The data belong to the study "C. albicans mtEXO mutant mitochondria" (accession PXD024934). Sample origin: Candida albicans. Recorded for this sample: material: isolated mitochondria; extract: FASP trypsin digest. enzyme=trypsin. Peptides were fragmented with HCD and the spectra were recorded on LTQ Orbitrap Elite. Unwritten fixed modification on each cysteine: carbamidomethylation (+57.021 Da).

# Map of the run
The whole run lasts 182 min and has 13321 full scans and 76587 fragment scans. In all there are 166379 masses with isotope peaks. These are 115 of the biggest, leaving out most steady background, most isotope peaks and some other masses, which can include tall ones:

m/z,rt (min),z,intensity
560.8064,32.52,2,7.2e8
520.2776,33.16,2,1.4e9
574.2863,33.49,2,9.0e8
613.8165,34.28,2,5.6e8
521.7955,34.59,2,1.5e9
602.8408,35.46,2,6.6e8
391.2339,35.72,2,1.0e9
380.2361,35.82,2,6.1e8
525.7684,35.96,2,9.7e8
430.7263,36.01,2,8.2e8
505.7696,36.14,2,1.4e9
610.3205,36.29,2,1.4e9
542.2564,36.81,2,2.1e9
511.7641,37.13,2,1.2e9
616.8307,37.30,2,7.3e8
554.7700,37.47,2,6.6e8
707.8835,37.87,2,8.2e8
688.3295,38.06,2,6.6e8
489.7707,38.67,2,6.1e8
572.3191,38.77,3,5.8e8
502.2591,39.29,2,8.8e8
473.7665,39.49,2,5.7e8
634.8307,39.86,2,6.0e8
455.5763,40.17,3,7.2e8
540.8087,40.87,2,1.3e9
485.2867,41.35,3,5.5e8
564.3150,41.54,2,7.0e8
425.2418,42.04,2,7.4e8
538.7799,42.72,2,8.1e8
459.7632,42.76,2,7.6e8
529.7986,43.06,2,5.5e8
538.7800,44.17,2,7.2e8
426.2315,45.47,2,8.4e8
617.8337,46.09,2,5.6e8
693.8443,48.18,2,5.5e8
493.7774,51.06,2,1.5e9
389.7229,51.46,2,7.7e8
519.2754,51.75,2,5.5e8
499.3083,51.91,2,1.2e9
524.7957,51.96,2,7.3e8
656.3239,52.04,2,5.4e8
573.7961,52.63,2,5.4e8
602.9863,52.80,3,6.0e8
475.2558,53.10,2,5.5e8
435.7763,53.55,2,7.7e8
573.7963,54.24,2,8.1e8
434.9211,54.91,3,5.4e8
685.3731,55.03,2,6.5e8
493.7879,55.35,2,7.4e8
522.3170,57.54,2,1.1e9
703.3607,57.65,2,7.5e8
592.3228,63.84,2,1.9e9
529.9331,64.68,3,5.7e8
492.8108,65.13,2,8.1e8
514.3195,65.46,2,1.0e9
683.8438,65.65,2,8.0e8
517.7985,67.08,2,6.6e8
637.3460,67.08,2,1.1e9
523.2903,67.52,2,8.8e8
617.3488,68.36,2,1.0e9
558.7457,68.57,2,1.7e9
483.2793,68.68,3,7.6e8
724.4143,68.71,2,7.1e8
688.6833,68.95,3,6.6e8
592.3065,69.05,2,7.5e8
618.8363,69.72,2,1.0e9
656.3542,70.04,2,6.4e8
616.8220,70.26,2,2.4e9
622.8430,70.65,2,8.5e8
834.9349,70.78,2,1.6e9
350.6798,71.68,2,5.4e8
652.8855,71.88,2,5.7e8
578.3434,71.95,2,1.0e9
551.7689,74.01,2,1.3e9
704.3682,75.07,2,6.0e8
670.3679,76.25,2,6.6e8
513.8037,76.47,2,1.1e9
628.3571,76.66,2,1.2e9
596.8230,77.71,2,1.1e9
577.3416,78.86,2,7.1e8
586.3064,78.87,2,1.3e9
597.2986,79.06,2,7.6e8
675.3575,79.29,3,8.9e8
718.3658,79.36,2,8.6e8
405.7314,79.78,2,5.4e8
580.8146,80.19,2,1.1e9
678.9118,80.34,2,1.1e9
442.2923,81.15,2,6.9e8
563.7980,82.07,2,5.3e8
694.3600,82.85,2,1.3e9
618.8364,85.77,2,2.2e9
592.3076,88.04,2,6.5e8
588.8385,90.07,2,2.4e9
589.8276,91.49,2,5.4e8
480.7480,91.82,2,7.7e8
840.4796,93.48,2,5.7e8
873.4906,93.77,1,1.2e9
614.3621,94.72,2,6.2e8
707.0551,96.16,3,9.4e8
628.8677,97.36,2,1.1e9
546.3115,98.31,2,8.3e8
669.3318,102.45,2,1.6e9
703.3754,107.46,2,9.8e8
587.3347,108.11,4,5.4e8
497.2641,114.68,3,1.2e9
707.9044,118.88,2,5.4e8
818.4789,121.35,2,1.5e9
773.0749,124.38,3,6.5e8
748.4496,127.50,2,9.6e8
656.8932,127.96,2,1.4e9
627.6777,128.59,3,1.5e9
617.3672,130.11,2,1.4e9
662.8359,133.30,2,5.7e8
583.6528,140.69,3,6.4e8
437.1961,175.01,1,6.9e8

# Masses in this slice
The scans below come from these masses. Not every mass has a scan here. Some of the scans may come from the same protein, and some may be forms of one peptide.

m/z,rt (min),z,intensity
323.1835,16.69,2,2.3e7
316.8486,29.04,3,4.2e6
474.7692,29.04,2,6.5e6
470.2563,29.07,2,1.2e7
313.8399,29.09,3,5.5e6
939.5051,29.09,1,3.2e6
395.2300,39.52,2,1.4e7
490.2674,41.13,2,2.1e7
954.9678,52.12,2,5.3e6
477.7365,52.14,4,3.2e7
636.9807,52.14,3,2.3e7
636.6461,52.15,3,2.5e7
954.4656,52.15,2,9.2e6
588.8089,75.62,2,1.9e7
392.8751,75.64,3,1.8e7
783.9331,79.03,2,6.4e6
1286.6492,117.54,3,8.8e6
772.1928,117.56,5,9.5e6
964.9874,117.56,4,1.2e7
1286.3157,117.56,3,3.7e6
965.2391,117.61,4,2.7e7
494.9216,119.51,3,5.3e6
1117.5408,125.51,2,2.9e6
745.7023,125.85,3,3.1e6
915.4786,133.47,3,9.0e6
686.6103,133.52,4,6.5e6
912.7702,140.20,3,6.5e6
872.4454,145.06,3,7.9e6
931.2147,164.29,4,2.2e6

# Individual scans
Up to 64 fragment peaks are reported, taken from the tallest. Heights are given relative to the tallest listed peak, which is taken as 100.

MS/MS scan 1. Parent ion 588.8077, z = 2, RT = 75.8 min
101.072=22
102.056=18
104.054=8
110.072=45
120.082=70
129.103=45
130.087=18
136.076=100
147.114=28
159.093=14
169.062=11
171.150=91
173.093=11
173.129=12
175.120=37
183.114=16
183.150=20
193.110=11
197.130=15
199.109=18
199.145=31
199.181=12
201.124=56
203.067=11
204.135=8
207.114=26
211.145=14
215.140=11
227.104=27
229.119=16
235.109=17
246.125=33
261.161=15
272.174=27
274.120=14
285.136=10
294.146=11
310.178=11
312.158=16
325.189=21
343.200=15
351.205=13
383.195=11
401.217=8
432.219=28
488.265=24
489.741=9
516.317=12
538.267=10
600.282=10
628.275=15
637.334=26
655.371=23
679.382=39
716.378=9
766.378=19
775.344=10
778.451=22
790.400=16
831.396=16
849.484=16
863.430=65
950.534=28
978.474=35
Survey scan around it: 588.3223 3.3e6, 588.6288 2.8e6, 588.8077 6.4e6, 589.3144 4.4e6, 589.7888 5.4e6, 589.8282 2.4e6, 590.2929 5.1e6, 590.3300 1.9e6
Annotation:
147.114,y1 +K
204.135,y2 +G
351.205,y3 +F
488.265,y4 +H
716.378,y6 +EV
978.474,y8 +FD
489.741,y8^2+
199.145,b2 +VV
129.103,y1-18
130.087,y1-17
171.150,a2
102.056,imm. E
110.072,imm. H
120.082,imm. F
Peptide: VVFDEVHFGK (prob. 0.99)

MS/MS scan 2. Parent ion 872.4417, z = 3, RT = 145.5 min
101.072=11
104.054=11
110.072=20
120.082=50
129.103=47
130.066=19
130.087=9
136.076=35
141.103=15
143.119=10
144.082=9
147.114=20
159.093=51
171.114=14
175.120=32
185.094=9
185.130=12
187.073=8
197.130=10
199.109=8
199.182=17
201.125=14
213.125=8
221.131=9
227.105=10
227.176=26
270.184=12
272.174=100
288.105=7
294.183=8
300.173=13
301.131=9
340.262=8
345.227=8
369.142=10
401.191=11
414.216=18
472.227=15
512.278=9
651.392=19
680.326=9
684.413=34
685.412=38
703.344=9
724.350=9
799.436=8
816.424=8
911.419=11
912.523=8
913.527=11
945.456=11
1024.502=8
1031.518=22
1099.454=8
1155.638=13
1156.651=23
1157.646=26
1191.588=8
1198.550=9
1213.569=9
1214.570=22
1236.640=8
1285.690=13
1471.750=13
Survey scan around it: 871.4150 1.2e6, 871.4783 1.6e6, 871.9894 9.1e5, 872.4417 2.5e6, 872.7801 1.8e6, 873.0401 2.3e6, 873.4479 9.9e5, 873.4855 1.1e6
Annotation:
175.120,y1 +R
272.174,y2 +P
703.344,y6
816.424,y7 +L
1031.518,y9 +TN
414.216,NIW internal
101.072,imm. Q
120.082,imm. F
159.093,imm. W
Peptide: IPDKDNIWNFDLITNLQSTDPR (prob. 0.90)

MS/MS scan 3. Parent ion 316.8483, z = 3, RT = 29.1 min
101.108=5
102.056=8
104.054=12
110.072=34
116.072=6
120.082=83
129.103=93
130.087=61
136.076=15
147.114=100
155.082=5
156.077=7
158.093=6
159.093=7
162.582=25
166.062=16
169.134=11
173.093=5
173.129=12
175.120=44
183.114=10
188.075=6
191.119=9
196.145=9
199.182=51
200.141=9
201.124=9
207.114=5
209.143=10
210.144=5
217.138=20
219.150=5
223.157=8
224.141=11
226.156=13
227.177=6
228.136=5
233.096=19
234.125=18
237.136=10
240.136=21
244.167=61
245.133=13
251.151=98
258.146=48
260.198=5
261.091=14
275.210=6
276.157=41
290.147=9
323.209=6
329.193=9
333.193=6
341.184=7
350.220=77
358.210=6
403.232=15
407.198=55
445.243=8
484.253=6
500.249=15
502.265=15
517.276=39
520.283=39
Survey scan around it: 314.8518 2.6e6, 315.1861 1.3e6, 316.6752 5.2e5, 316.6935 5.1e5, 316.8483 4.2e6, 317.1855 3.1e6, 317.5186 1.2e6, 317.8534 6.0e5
Annotation:
147.114,y1 +K
244.167,y2 +P
358.210,y3 +N
445.243,y4 +S
502.265,y5 +G
251.151,b2 +LH
350.220,b3 +V
224.141,b4^2+ +P
129.103,y1-18
130.087,y1-17
226.156,y2-18
341.184,y3-17
484.253,y5-18
223.157,a2
101.108,imm. K
110.072,imm. H
Peptide: LHVPGSNPK (prob. 0.99)

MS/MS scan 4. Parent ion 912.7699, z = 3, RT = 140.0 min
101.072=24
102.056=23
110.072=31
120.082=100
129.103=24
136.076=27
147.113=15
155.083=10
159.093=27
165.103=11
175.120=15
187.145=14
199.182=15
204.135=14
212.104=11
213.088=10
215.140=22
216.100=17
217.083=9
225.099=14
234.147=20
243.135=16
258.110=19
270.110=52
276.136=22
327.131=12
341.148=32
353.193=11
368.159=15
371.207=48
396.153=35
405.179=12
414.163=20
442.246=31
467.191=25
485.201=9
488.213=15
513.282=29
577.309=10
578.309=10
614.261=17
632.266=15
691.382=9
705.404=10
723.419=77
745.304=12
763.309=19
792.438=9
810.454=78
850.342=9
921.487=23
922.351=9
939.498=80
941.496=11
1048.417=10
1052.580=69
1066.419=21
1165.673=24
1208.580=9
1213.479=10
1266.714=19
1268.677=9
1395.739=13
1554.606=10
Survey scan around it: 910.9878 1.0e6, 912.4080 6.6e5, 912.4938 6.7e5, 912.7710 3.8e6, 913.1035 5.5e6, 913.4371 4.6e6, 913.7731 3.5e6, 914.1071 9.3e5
Annotation:
147.113,y1 +K
234.147,y2 +S
371.207,y3 +H
442.246,y4 +A
513.282,y5 +A
723.419,y7 +PL
810.454,y8 +S
939.498,y9 +E
1052.580,y10 +L
1165.673,y11 +L
1266.714,y12 +T
1395.739,y13 +E
414.163,b5
485.201,b6 +A
632.266,b7 +F
763.309,b8 +M
850.342,b9 +S
1066.419,b11 +SE
1213.479,b12 +F
129.103,y1-18
353.193,y3-18
705.404,y7-18
792.438,y8-18
921.487,y9-18
396.153,b5-18
467.191,b6-18
614.261,b7-18
745.304,b8-18
1048.417,b11-18
1554.606,b15-17
155.083,GP internal
187.145,TL-28 internal
212.104,GPG internal
215.140,TL internal
217.083,SE internal
225.099,HS internal
243.135,LE internal
258.110,QE internal
270.110,PGD internal
276.136,FQ internal
327.131,GPGD internal
341.148,PGDA internal
405.179,EFQ internal
577.309,PLAAHS internal
101.072,imm. Q
102.056,imm. E
110.072,imm. H
120.082,imm. F
Peptide: SGPGDAFMSSEFQETLLESPLAAHSK (prob. 0.99)

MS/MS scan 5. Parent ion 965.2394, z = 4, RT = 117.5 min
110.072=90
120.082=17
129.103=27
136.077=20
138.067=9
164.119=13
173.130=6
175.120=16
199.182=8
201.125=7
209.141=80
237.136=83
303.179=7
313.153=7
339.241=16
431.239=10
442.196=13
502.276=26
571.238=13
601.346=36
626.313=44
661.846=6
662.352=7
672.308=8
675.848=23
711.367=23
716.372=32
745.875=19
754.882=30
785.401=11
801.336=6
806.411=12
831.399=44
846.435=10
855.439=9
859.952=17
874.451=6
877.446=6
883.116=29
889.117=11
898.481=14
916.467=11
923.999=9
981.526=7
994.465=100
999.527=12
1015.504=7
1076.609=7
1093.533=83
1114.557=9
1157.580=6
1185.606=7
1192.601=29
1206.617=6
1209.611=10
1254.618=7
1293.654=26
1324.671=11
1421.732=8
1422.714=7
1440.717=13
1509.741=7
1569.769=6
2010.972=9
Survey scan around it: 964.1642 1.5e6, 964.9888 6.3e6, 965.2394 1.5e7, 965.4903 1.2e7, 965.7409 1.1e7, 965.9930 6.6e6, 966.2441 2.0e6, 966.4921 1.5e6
Annotation:
175.120,y1 +R
303.179,y2 +Q
431.239,y3 +Q
502.276,y4 +A
601.346,y5 +V
716.372,y6 +D
831.399,y7 +D
994.465,y8 +Y
1093.533,y9 +V
1192.601,y10 +V
1293.654,y11 +T
1440.717,y12 +F
1569.769,y13 +E
237.136,b2 +HV
672.308,b7
785.401,b8 +L
898.481,b9 +L
999.527,b10 +T
626.313,b12^2+ +HD
675.848,b13^2+ +V
1421.732,b14 +A
711.367,b14^2+
754.882,b15^2+ +S
859.952,b17^2+ +PL
923.999,b18^2+ +K
806.411,b23^3+
855.439,b24^3+ +F
889.117,b25^3+ +T
1422.714,y12-18
1209.611,y21-18^2+
981.526,b10-18
745.875,b15-18^2+
1324.671,b25-17^2+
209.141,a2
173.130,TV-28 internal
201.125,TV internal
313.153,PTN internal
339.241,PLK internal
442.196,PTNE internal
571.238,PTNEE internal
110.072,imm. H
120.082,imm. F
136.077,imm. Y
Peptide: HVGTGGYLLTHDVASPLKPTNEEFTVVYDDVAQQR via the M+1 peak (prob. 0.65); HVGTGGYLLTHDVASPLKPTN[+0.9840]EEFTVVYDDVAQQR (prob. 0.35)
Deamidation and a 13C precursor both add about 1 Da.

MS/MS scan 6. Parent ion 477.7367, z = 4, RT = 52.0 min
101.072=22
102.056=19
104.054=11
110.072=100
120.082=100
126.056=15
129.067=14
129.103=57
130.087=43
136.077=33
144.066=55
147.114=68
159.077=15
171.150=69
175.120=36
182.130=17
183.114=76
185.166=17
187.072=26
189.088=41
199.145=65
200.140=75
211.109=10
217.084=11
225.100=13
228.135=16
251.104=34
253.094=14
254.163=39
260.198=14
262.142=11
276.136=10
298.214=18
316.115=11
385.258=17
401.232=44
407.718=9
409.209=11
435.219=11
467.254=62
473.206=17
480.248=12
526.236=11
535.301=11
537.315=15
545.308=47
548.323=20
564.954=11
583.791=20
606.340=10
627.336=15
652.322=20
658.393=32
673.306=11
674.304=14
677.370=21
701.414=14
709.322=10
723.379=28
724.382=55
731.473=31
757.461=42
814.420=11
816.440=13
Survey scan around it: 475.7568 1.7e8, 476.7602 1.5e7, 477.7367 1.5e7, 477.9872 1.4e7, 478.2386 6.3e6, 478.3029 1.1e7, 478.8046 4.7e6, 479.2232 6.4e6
Annotation:
175.120,y1 +R
385.258,y3 +PL
548.323,y4 +Y
677.370,y5 +E
814.420,y6 +H
407.718,y6^2+
583.791,y9^2+ +SHQ
652.322,y10^2+ +H
435.219,y10^3+
217.084,b2 +DT
189.088,a2
276.136,GAF internal
101.072,imm. Q
102.056,imm. E
110.072,imm. H
120.082,imm. F
136.077,imm. Y
Peptide: DTGAFLHSHQHEYPLR (prob. 0.99)

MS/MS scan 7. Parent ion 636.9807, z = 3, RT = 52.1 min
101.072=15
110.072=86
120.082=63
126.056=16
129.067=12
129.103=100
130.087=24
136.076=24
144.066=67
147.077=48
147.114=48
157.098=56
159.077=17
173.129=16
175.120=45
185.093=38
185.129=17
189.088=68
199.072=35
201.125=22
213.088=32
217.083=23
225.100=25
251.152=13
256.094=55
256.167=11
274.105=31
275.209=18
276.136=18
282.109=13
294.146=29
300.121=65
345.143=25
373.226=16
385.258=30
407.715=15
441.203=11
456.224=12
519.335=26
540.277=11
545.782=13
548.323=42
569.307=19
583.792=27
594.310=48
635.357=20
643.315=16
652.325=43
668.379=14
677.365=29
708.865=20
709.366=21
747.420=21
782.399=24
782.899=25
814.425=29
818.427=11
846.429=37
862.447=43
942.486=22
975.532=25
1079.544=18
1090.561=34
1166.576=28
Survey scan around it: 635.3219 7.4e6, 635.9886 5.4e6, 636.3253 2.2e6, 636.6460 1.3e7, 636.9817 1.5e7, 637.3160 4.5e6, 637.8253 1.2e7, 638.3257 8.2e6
Annotation:
175.120,y1 +R
385.258,y3 +PL
548.323,y4 +Y
677.365,y5 +E
814.425,y6 +H
407.715,y6^2+
942.486,y7 +Q
1079.544,y8 +H
540.277,y8^2+
1166.576,y9 +S
583.792,y9^2+
652.325,y10^2+ +H
708.865,y11^2+ +L
782.399,y12^2+ +F
846.429,y14^2+ +GA
217.083,b2 +DT
274.105,b3 +G
345.143,b4 +A
643.315,y10-18^2+
199.072,b2-18
256.094,b3-18
189.088,a2
129.067,GA internal
159.077,TG internal
225.100,HS internal
251.152,LH internal
276.136,GAF internal
101.072,imm. Q
110.072,imm. H
120.082,imm. F
136.076,imm. Y
709.366,y11^2+ iso1
782.899,y12^2+ iso1
Peptide: DTGAFLHSHQHEYPLR via the M+1 peak (prob. 0.99)

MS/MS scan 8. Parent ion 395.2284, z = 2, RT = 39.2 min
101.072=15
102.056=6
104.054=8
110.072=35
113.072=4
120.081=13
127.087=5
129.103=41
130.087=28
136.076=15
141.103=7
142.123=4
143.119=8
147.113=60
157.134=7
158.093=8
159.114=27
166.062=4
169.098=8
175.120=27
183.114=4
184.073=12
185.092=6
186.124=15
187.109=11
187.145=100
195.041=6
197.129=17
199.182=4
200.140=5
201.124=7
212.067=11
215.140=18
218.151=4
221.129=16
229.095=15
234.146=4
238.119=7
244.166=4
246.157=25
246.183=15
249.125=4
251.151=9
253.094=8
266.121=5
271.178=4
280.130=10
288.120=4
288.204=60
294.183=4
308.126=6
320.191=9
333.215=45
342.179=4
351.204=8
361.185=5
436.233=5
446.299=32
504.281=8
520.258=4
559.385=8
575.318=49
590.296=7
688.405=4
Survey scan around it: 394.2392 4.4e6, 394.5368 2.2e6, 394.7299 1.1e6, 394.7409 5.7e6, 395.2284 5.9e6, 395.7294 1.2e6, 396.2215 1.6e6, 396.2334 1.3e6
Annotation:
175.120,y1 +R
288.204,y2 +L
504.281,y4 +TD
575.318,y5 +A
688.405,y6 +L
215.140,b2 +TL
158.093,y1-17
271.178,y2-17
197.129,b2-18
187.145,a2
288.120,ATD internal
Peptide: TLATDLR (prob. 0.90)

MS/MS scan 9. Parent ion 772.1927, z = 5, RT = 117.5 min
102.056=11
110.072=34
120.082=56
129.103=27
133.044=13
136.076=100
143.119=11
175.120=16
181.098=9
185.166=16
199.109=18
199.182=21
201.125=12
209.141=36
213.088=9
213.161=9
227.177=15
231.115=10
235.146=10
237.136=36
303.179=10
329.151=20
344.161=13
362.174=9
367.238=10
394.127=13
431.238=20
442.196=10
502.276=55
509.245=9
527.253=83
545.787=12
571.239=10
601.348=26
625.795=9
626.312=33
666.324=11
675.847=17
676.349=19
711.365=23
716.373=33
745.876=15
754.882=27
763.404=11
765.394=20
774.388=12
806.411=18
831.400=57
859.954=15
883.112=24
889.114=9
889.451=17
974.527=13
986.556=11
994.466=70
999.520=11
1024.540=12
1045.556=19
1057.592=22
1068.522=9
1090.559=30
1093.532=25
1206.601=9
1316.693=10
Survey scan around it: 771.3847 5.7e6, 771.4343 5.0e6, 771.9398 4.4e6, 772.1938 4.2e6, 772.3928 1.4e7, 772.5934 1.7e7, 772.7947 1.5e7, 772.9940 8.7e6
Annotation:
175.120,y1 +R
303.179,y2 +Q
431.238,y3 +Q
502.276,y4 +A
601.348,y5 +V
716.373,y6 +D
831.400,y7 +D
994.466,y8 +Y
1093.532,y9 +V
237.136,b2 +HV
509.245,b6
626.312,b12^2+
675.847,b13^2+ +V
711.365,b14^2+ +A
754.882,b15^2+ +S
859.954,b17^2+ +PL
763.404,b22^3+
806.411,b23^3+ +E
889.114,b25^3+ +FT
745.876,b15-18^2+
209.141,a2
181.098,PT-18 internal
199.109,PT internal
199.182,LL-28 internal
201.125,TV internal
227.177,LL internal
394.127,YDD internal
442.196,PTNE internal
571.239,PTNEE internal
102.056,imm. E
110.072,imm. H
120.082,imm. F
136.076,imm. Y
676.349,b13^2+ iso1
889.451,b25^3+ iso1
Peptide: HVGTGGYLLTHDVASPLKPTNEEFTVVYDDVAQQR (prob. 0.99)

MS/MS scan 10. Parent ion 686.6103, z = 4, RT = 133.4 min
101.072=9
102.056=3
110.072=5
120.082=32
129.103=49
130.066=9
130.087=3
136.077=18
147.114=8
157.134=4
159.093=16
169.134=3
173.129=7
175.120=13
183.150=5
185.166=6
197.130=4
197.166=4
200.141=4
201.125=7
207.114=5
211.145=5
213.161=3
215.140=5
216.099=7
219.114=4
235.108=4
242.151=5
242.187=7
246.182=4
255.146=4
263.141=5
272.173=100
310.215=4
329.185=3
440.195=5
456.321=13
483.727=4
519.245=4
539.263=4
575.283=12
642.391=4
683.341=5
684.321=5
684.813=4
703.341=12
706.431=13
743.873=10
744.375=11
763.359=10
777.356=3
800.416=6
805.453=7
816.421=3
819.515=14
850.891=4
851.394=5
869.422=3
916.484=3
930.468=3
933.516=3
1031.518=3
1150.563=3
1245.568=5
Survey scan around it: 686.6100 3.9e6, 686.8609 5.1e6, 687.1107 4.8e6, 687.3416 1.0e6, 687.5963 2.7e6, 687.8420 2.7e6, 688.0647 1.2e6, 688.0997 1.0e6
Compared with scan 2, the neutral mass is about 128.11 Da heavier. The peaks in common include scan 2's y1, y2, y6, y7 and y9.
Annotation:
175.120,y1 +R
272.173,y2 +P
575.283,y5 +STD
703.341,y6 +Q
816.421,y7 +L
930.468,y8 +N
1031.518,y9 +T
242.187,b2 +KI
743.873,b12^2+
800.416,b13^2+ +L
255.146,y2-17
329.185,ITN internal
683.341,PDKDNI internal
101.072,imm. Q
120.082,imm. F
159.093,imm. W
744.375,b12^2+ iso1
Peptide: KIPDKDNIWNFDLITNLQSTDPR (prob. 0.90)

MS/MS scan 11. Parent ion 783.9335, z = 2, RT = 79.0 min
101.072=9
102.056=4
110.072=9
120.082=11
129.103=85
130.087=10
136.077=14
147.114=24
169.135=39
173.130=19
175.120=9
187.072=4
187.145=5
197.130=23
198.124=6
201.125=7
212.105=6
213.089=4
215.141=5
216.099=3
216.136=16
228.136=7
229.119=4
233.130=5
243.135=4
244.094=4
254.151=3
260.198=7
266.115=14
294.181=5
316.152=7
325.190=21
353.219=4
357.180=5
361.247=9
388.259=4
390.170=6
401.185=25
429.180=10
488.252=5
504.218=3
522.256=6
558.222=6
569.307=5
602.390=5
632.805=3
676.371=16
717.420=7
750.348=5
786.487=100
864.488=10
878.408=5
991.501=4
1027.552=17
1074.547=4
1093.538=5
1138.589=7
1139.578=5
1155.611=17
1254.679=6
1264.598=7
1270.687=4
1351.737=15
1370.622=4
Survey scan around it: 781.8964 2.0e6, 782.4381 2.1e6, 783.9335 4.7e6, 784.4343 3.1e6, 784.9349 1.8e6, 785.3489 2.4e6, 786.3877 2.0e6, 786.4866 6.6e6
Annotation:
147.114,y1 +K
260.198,y2 +I
361.247,y3 +T
602.390,y5 +QI
717.420,y6 +D
864.488,y7 +F
1027.552,y8 +Y
1155.611,y9 +Q
1254.679,y10 +V
1351.737,y11 +P
676.371,y11^2+
216.136,b2 +SK
1093.538,b9
129.103,y1-18
130.087,y1-17
1138.589,y9-17
569.307,y9-18^2+
198.124,b2-18
325.190,PVQ internal
357.180,DQI internal
488.252,PVQY internal
750.348,PVQYFD internal
101.072,imm. Q
120.082,imm. F
136.077,imm. Y
Peptide: SKPVQYFDQITIK (prob. 0.99)

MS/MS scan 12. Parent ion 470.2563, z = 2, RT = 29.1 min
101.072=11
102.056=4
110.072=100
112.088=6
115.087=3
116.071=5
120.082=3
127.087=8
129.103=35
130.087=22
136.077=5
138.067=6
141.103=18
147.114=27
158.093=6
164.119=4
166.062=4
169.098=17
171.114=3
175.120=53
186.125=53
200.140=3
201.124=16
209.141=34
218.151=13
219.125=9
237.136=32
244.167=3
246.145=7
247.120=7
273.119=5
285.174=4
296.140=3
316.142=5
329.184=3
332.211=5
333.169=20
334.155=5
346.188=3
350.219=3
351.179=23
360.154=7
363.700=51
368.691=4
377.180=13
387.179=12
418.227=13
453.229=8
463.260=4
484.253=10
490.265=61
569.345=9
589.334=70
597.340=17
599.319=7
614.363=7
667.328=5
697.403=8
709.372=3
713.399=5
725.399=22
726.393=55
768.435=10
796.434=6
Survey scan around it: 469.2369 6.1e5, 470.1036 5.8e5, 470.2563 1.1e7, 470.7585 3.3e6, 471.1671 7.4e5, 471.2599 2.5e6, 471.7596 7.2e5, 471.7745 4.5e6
Annotation:
175.120,y1 +R
377.180,y3 +SD
490.265,y4 +L
589.334,y5 +V
726.393,y6 +H
363.700,y6^2+
351.179,b3 +NVH
158.093,y1-17
273.119,y2-17
360.154,y3-17
709.372,y6-17
333.169,b3-18
334.155,b3-17
186.125,a2
201.124,LS internal
209.141,VH-28 internal
237.136,VH internal
350.219,HVL internal
110.072,imm. H
112.088,imm. R-17
Peptide: NVHVLSDR (prob. 0.99)

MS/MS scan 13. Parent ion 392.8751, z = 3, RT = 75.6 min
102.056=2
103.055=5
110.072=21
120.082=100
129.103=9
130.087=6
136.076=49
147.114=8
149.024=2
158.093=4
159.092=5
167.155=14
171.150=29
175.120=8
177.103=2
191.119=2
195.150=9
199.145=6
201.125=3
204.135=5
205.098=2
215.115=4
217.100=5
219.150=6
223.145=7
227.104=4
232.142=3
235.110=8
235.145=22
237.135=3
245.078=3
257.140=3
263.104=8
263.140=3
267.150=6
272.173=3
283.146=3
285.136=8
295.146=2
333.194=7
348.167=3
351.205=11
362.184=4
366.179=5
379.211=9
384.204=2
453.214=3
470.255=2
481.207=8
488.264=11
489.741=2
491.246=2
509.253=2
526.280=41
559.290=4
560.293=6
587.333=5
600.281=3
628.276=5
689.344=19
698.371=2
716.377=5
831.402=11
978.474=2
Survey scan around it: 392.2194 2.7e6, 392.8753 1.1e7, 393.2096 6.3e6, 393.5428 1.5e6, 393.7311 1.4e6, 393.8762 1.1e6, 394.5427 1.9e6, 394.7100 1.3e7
The same neutral mass as scan 1, at another charge and at about the same time. The peaks in common include scan 1's b2, y1, y2, y3, y4, y6, y8 and y8^2+.
Annotation:
147.114,y1 +K
204.135,y2 +G
351.205,y3 +F
488.264,y4 +H
587.333,y5 +V
716.377,y6 +E
831.402,y7 +D
978.474,y8 +F
489.741,y8^2+
199.145,b2 +VV
129.103,y1-18
130.087,y1-17
333.194,y3-18
470.255,y4-18
698.371,y6-18
171.150,a2
177.103,FG-28 internal
205.098,FG internal
235.110,FD-28 internal
237.135,VH internal
245.078,DE internal
257.140,HF-28 internal
263.104,FD internal
285.136,HF internal
348.167,EVH-18 internal
366.179,EVH internal
384.204,VHF internal
481.207,DEVH internal
102.056,imm. E
110.072,imm. H
120.082,imm. F
Peptide: VVFDEVHFGK (prob. 0.99)

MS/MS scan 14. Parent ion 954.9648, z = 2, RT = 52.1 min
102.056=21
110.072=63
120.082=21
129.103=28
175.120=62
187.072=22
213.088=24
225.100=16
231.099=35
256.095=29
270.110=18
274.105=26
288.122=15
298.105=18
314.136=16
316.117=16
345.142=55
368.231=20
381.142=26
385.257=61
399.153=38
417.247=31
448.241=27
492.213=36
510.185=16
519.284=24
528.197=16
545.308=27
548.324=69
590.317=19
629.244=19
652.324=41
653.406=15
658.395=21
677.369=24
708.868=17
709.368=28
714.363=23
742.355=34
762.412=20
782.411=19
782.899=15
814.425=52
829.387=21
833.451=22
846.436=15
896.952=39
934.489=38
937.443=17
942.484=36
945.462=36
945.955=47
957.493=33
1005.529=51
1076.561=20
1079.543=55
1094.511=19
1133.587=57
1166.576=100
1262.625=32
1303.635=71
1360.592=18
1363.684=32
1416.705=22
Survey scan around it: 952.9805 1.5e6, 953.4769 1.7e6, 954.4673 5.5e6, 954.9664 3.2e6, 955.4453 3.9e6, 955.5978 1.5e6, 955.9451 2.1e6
Annotation:
175.120,y1 +R
385.257,y3 +PL
548.324,y4 +Y
677.369,y5 +E
814.425,y6 +H
942.484,y7 +Q
1079.543,y8 +H
1166.576,y9 +S
1303.635,y10 +H
652.324,y10^2+
708.868,y11^2+ +L
846.436,y14^2+ +GAF
896.952,y15^2+ +T
274.105,b3 +DTG
345.142,b4 +A
492.213,b5 +F
742.355,b7 +LH
829.387,b8 +S
1094.511,b10 +HQ
368.231,y3-17
256.095,b3-18
714.363,a7
945.462,prec-18^2+
945.955,prec-17^2+
225.100,HS internal
102.056,imm. E
110.072,imm. H
120.082,imm. F
709.368,y11^2+ iso1
Peptide: DTGAFLHSHQHEYPLR via the M+1 peak (prob. 0.99)

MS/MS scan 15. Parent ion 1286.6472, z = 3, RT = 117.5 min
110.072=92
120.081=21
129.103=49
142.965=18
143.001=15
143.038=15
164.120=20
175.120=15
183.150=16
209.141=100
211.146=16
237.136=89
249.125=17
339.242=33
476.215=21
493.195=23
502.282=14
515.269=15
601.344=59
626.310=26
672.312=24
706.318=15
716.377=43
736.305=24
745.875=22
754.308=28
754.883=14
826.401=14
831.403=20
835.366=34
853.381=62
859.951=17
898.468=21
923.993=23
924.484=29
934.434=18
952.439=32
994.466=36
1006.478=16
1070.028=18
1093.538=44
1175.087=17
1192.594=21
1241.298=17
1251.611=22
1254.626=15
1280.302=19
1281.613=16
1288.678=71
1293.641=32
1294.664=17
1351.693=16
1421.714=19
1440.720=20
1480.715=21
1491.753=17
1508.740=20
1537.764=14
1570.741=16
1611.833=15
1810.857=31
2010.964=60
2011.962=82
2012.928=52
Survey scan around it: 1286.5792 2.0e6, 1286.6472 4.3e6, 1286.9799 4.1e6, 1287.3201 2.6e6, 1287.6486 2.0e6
Annotation:
175.120,y1 +R
502.282,y4 +AQQ
601.344,y5 +V
716.377,y6 +D
831.403,y7 +D
994.466,y8 +Y
1093.538,y9 +V
1192.594,y10 +V
1293.641,y11 +T
1440.720,y12 +F
2010.964,y17
1070.028,y18^2+ +K
1175.087,y20^2+ +PL
237.136,b2 +HV
672.312,b7
898.468,b9 +LL
1251.611,b12 +THD
626.310,b12^2+
1421.714,b14 +VA
1508.740,b15 +S
754.883,b15^2+
859.951,b17^2+ +PL
923.993,b18^2+ +K
1294.664,y23-18^2+
745.875,b15-18^2+
209.141,a2
1280.302,prec-18^3+
183.150,PL-28 internal
211.146,PL internal
249.125,FT internal
339.242,PLK internal
493.195,VYDD internal
110.072,imm. H
120.081,imm. F
2011.962,y17 iso1
Peptide: HVGTGGYLLTHDVASPLKPTNEEFTVVYDDVAQQR via the M+1 peak (prob. 0.55); HVGTGGYLLTHDVASPLKPTN[+0.9840]EEFTVVYDDVAQQR (prob. 0.30)
Deamidation and a 13C precursor both add about 1 Da.

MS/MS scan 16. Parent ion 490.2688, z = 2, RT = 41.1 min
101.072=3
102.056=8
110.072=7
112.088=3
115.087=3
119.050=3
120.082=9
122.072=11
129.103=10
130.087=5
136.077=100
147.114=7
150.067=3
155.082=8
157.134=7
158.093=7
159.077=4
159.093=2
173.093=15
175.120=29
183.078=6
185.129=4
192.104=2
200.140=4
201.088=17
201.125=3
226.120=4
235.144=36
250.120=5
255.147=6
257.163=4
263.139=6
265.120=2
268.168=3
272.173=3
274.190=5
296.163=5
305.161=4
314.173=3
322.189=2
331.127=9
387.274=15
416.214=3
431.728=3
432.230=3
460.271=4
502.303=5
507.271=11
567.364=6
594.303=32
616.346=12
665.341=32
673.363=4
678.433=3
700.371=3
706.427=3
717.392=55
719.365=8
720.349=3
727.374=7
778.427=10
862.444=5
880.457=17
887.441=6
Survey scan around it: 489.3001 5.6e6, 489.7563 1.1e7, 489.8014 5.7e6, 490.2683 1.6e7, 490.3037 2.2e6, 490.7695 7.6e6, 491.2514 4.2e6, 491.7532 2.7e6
Annotation:
175.120,y1 +R
274.190,y2 +V
387.274,y3 +I
502.303,y4 +D
616.346,y5 +N
717.392,y6 +T
880.457,y7 +Y
263.139,b2 +VY
158.093,y1-17
257.163,y2-17
700.371,y6-17
862.444,y7-18
431.728,y7-18^2+
235.144,a2
265.120,YT internal
331.127,TND internal
112.088,imm. R-17
136.077,imm. Y
432.230,y7-18^2+ iso1
Peptide: VYTNDIVR (prob. 0.99)

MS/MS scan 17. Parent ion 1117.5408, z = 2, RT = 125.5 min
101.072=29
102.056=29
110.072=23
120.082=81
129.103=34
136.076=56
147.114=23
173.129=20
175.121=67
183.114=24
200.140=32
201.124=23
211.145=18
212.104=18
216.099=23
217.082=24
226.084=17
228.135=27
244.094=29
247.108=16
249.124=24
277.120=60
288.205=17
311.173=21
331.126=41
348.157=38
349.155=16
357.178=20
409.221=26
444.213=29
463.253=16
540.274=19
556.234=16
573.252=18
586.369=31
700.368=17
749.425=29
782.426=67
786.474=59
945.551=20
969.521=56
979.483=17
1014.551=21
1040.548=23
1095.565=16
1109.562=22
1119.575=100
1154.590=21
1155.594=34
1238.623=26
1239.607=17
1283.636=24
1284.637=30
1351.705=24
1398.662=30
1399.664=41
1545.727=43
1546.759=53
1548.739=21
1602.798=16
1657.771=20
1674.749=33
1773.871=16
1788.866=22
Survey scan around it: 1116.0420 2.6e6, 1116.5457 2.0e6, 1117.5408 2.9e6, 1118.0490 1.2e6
Annotation:
175.121,y1 +R
409.221,y3 +AY
782.426,y6 +PYI
1238.623,y10
1351.705,y11 +I
1773.871,y15
979.483,y17^2+ +AI
277.120,b2 +FE
348.157,b3 +A
249.124,a2
311.173,NVP internal
357.178,IEN internal
102.056,imm. E
120.082,imm. F
136.076,imm. Y
Peptide: FEAIGDSYIENNVPYIAYR (prob. 0.90)

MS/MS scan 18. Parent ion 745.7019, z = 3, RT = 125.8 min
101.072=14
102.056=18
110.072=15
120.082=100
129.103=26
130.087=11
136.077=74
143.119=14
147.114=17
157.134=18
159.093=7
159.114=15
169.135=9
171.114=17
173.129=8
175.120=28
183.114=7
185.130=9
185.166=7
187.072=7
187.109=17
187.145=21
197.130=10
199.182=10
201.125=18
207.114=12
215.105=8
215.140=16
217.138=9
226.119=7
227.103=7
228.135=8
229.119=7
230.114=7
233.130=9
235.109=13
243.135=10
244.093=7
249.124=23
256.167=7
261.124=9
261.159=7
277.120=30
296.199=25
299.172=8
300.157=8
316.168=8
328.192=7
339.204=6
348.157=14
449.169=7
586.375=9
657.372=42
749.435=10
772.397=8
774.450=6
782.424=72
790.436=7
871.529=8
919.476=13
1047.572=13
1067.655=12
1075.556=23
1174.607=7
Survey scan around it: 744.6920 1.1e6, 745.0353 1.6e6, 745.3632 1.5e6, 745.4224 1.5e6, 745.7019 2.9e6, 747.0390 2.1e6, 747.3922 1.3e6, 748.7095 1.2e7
Annotation:
175.120,y1 +R
782.424,y6
277.120,b2 +FE
348.157,b3 +A
249.124,a2
102.056,imm. E
120.082,imm. F
136.077,imm. Y
Peptide: FEAIGDSYIENNVPYIAYR via the M+1 peak (prob. 0.35)

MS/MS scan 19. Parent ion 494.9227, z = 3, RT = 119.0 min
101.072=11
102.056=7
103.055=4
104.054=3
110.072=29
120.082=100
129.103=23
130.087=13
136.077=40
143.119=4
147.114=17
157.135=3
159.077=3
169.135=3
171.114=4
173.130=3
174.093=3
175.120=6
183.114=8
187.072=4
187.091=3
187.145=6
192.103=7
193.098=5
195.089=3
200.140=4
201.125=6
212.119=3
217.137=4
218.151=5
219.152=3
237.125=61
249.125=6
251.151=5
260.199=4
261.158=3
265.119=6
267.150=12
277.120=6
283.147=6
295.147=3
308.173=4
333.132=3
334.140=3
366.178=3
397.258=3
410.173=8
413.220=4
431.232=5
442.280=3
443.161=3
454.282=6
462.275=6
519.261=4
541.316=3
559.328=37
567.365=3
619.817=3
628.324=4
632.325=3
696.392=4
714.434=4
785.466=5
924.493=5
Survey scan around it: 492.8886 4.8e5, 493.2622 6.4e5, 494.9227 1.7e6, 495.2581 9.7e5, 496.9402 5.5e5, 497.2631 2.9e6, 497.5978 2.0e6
Annotation:
147.114,y1 +K
218.151,y2 +A
183.114,y3^2+ +F
462.275,y4 +P
559.328,y5 +P
696.392,y6 +H
924.493,y8 +DL
265.119,b2 +TY
129.103,y1-18
130.087,y1-17
200.140,y2-18
201.125,y2-17
237.125,a2
251.151,LH internal
267.150,FF-28 internal
295.147,FF internal
366.178,DLH internal
410.173,FFD internal
413.220,PPFA internal
110.072,imm. H
120.082,imm. F
136.077,imm. Y
Peptide: TYFFDLHPPFAK (prob. 0.99)

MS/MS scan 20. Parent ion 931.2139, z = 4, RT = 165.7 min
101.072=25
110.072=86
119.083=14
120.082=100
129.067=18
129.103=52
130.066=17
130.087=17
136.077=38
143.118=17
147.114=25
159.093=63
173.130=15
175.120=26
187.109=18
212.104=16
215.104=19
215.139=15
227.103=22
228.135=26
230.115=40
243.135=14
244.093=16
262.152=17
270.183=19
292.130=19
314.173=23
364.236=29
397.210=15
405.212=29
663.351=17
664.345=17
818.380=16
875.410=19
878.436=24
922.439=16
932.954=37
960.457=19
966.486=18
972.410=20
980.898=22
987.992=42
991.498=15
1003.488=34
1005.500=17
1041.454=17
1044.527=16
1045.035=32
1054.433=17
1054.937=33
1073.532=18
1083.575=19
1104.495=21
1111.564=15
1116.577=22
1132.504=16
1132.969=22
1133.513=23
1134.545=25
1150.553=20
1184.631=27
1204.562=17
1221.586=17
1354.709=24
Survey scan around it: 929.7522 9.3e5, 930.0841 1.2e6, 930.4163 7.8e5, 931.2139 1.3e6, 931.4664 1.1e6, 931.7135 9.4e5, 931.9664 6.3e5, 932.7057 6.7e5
Annotation:
147.114,y1 +K
405.212,y4 +SGN
1003.488,y9
1150.553,y10 +F
1221.586,y11 +A
364.236,b3 +ILH
987.992,b17^2+
1044.527,b18^2+ +L
129.103,y1-18
130.087,y1-17
1133.513,y10-17
1204.562,y11-17
922.439,b16-18^2+
270.183,VVA internal
101.072,imm. Q
110.072,imm. H
120.082,imm. F
159.093,imm. W
1045.035,b18^2+ iso1
Peptide: ILHVDTVVAMWTHNDELLPEWAFNQQEVSGNK via the M+1 peak (prob. 0.90)

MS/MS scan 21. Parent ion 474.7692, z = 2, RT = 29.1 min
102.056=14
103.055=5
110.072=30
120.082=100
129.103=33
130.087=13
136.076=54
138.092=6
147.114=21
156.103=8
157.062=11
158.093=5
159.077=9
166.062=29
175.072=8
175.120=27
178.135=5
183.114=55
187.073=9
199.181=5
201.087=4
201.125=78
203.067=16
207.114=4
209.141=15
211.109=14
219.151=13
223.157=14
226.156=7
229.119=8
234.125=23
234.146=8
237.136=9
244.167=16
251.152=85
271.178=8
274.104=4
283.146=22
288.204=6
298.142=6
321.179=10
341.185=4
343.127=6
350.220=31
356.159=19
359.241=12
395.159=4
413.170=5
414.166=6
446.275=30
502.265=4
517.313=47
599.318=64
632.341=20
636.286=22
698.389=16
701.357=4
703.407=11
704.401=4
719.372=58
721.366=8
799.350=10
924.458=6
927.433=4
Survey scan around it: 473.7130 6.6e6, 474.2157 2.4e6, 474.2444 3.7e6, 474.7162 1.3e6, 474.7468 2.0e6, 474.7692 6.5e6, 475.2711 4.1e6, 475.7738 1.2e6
The same neutral mass as scan 3, in a different charge state and at about the same time. Shared peaks include scan 3's b2, b3, y1, y2 and y5.
Annotation:
147.114,y1 +K
244.167,y2 +P
502.265,y5 +GSN
599.318,y6 +P
698.389,y7 +V
251.152,b2 +LH
350.220,b3 +V
129.103,y1-18
130.087,y1-17
226.156,y2-18
341.185,y3-17
223.157,a2
356.159,PGSN internal
110.072,imm. H
Peptide: LHVPGSNPK (prob. 0.99)
Probably mixed in: EVSDASAIR [z=2] - y1 175.120, b2 229.119, y2 288.204, y3 359.241, y4 446.275, y5 517.313, y6 632.341, y7 719.372

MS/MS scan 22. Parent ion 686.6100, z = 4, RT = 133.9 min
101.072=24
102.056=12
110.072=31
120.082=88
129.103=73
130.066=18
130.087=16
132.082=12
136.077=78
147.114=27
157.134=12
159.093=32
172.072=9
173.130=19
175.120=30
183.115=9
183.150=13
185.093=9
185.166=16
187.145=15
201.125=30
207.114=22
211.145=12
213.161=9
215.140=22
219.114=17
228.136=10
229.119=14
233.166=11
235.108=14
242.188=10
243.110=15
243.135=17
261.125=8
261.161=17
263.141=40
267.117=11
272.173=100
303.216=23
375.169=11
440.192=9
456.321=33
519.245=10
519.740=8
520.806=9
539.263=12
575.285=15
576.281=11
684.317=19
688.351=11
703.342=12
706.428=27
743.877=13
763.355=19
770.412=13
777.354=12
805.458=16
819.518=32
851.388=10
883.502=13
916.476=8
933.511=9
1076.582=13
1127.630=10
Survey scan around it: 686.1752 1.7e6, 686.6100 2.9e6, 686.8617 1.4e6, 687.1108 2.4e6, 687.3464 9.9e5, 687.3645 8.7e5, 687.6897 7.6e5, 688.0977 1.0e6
The same precursor as scan 10. Recurring here: scan 10's b2, b12^2+, y1, y2, y5 and y6.
Annotation:
175.120,y1 +R
272.173,y2 +P
575.285,y5 +STD
703.342,y6 +Q
242.188,b2 +KI
743.877,b12^2+
101.072,imm. Q
120.082,imm. F
159.093,imm. W
Peptide: KIPDKDNIWNFDLITNLQSTDPR (prob. 0.90)

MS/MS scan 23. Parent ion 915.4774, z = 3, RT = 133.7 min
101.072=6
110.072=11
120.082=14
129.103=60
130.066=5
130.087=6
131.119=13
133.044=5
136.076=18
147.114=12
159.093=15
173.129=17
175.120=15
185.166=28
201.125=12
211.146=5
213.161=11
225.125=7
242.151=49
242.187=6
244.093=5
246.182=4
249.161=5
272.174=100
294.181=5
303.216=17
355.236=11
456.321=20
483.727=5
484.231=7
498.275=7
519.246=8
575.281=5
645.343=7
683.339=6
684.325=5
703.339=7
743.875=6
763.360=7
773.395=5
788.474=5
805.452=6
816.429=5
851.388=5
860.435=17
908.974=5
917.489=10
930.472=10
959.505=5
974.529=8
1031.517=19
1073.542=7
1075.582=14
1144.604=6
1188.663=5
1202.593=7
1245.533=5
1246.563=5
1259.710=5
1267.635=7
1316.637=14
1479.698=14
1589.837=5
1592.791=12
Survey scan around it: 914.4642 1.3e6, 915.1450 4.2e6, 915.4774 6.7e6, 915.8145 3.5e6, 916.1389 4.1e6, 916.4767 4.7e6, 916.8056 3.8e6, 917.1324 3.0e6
Annotation:
175.120,y1 +R
272.174,y2 +P
575.281,y5 +STD
703.339,y6 +Q
816.429,y7 +L
930.472,y8 +N
1031.517,y9 +T
1144.604,y10 +I
242.187,b2 +KI
743.875,b12^2+
683.339,PDKDNI internal
101.072,imm. Q
120.082,imm. F
159.093,imm. W
Peptide: KIPDKDNIWNFDLITNLQSTDPR via the M+1 peak (prob. 0.90)

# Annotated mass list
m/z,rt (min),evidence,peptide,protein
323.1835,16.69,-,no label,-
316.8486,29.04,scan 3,LHVPGSNPK,PMT4
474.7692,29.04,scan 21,LHVPGSNPK,PMT4
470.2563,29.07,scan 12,NVHVLSDR,PMT4
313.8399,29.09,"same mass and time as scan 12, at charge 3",NVHVLSDR,PMT4
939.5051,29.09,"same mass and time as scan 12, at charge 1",NVHVLSDR,PMT4
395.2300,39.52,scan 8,TLATDLR,PMT4
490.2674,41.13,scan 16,VYTNDIVR,PMT4
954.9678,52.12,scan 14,DTGAFLHSHQHEYPLR via the M+1 peak,PMT4
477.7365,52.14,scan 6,DTGAFLHSHQHEYPLR,PMT4
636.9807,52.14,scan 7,DTGAFLHSHQHEYPLR via the M+1 peak,PMT4
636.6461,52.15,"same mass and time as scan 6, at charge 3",DTGAFLHSHQHEYPLR,PMT4
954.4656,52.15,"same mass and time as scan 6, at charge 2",DTGAFLHSHQHEYPLR,PMT4
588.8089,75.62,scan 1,VVFDEVHFGK,PMT4
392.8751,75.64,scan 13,VVFDEVHFGK,PMT4
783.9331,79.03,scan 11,SKPVQYFDQITIK,PMT4
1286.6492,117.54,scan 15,HVGTGGYLLTHDVASPLKPTNEEFTVVYDDVAQQR via the M+1 peak (uncertain),"PMT4, if the peptide is right"
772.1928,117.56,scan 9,HVGTGGYLLTHDVASPLKPTNEEFTVVYDDVAQQR,PMT4
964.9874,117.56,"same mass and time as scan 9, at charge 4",HVGTGGYLLTHDVASPLKPTNEEFTVVYDDVAQQR,PMT4
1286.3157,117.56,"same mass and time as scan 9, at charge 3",HVGTGGYLLTHDVASPLKPTNEEFTVVYDDVAQQR,PMT4
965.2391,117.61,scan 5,HVGTGGYLLTHDVASPLKPTNEEFTVVYDDVAQQR via the M+1 peak (uncertain),PMT4
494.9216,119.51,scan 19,TYFFDLHPPFAK,PMT4
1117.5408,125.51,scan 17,FEAIGDSYIENNVPYIAYR,PMT4
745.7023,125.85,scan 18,FEAIGDSYIENNVPYIAYR via the M+1 peak (only a guess),"PMT4, if the peptide is right"
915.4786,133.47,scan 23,KIPDKDNIWNFDLITNLQSTDPR via the M+1 peak,PMT4
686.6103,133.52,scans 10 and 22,KIPDKDNIWNFDLITNLQSTDPR,PMT4
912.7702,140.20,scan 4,SGPGDAFMSSEFQETLLESPLAAHSK,PMT4
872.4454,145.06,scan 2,IPDKDNIWNFDLITNLQSTDPR,PMT4
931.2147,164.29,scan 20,ILHVDTVVAMWTHNDELLPEWAFNQQEVSGNK via the M+1 peak,PMT4

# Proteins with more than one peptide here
- Scans 1, 2, 3, 4, 5, 6, 7, 8, 9, 10, 11, 12, 13, 14, 16, 17, 19, 20, 21, 22 and 23: 14 peptides of Dolichyl-phosphate-mannose--protein mannosyltransferase 4 (PMT4, Q59X23). These scans cover residues 72-81, 90-101, 119-137, 301-337, 340-355, 399-406, 409-443, 453-461, 471-532 and 628-635 of its 755 residues. Scans 15 and 18 may belong here too.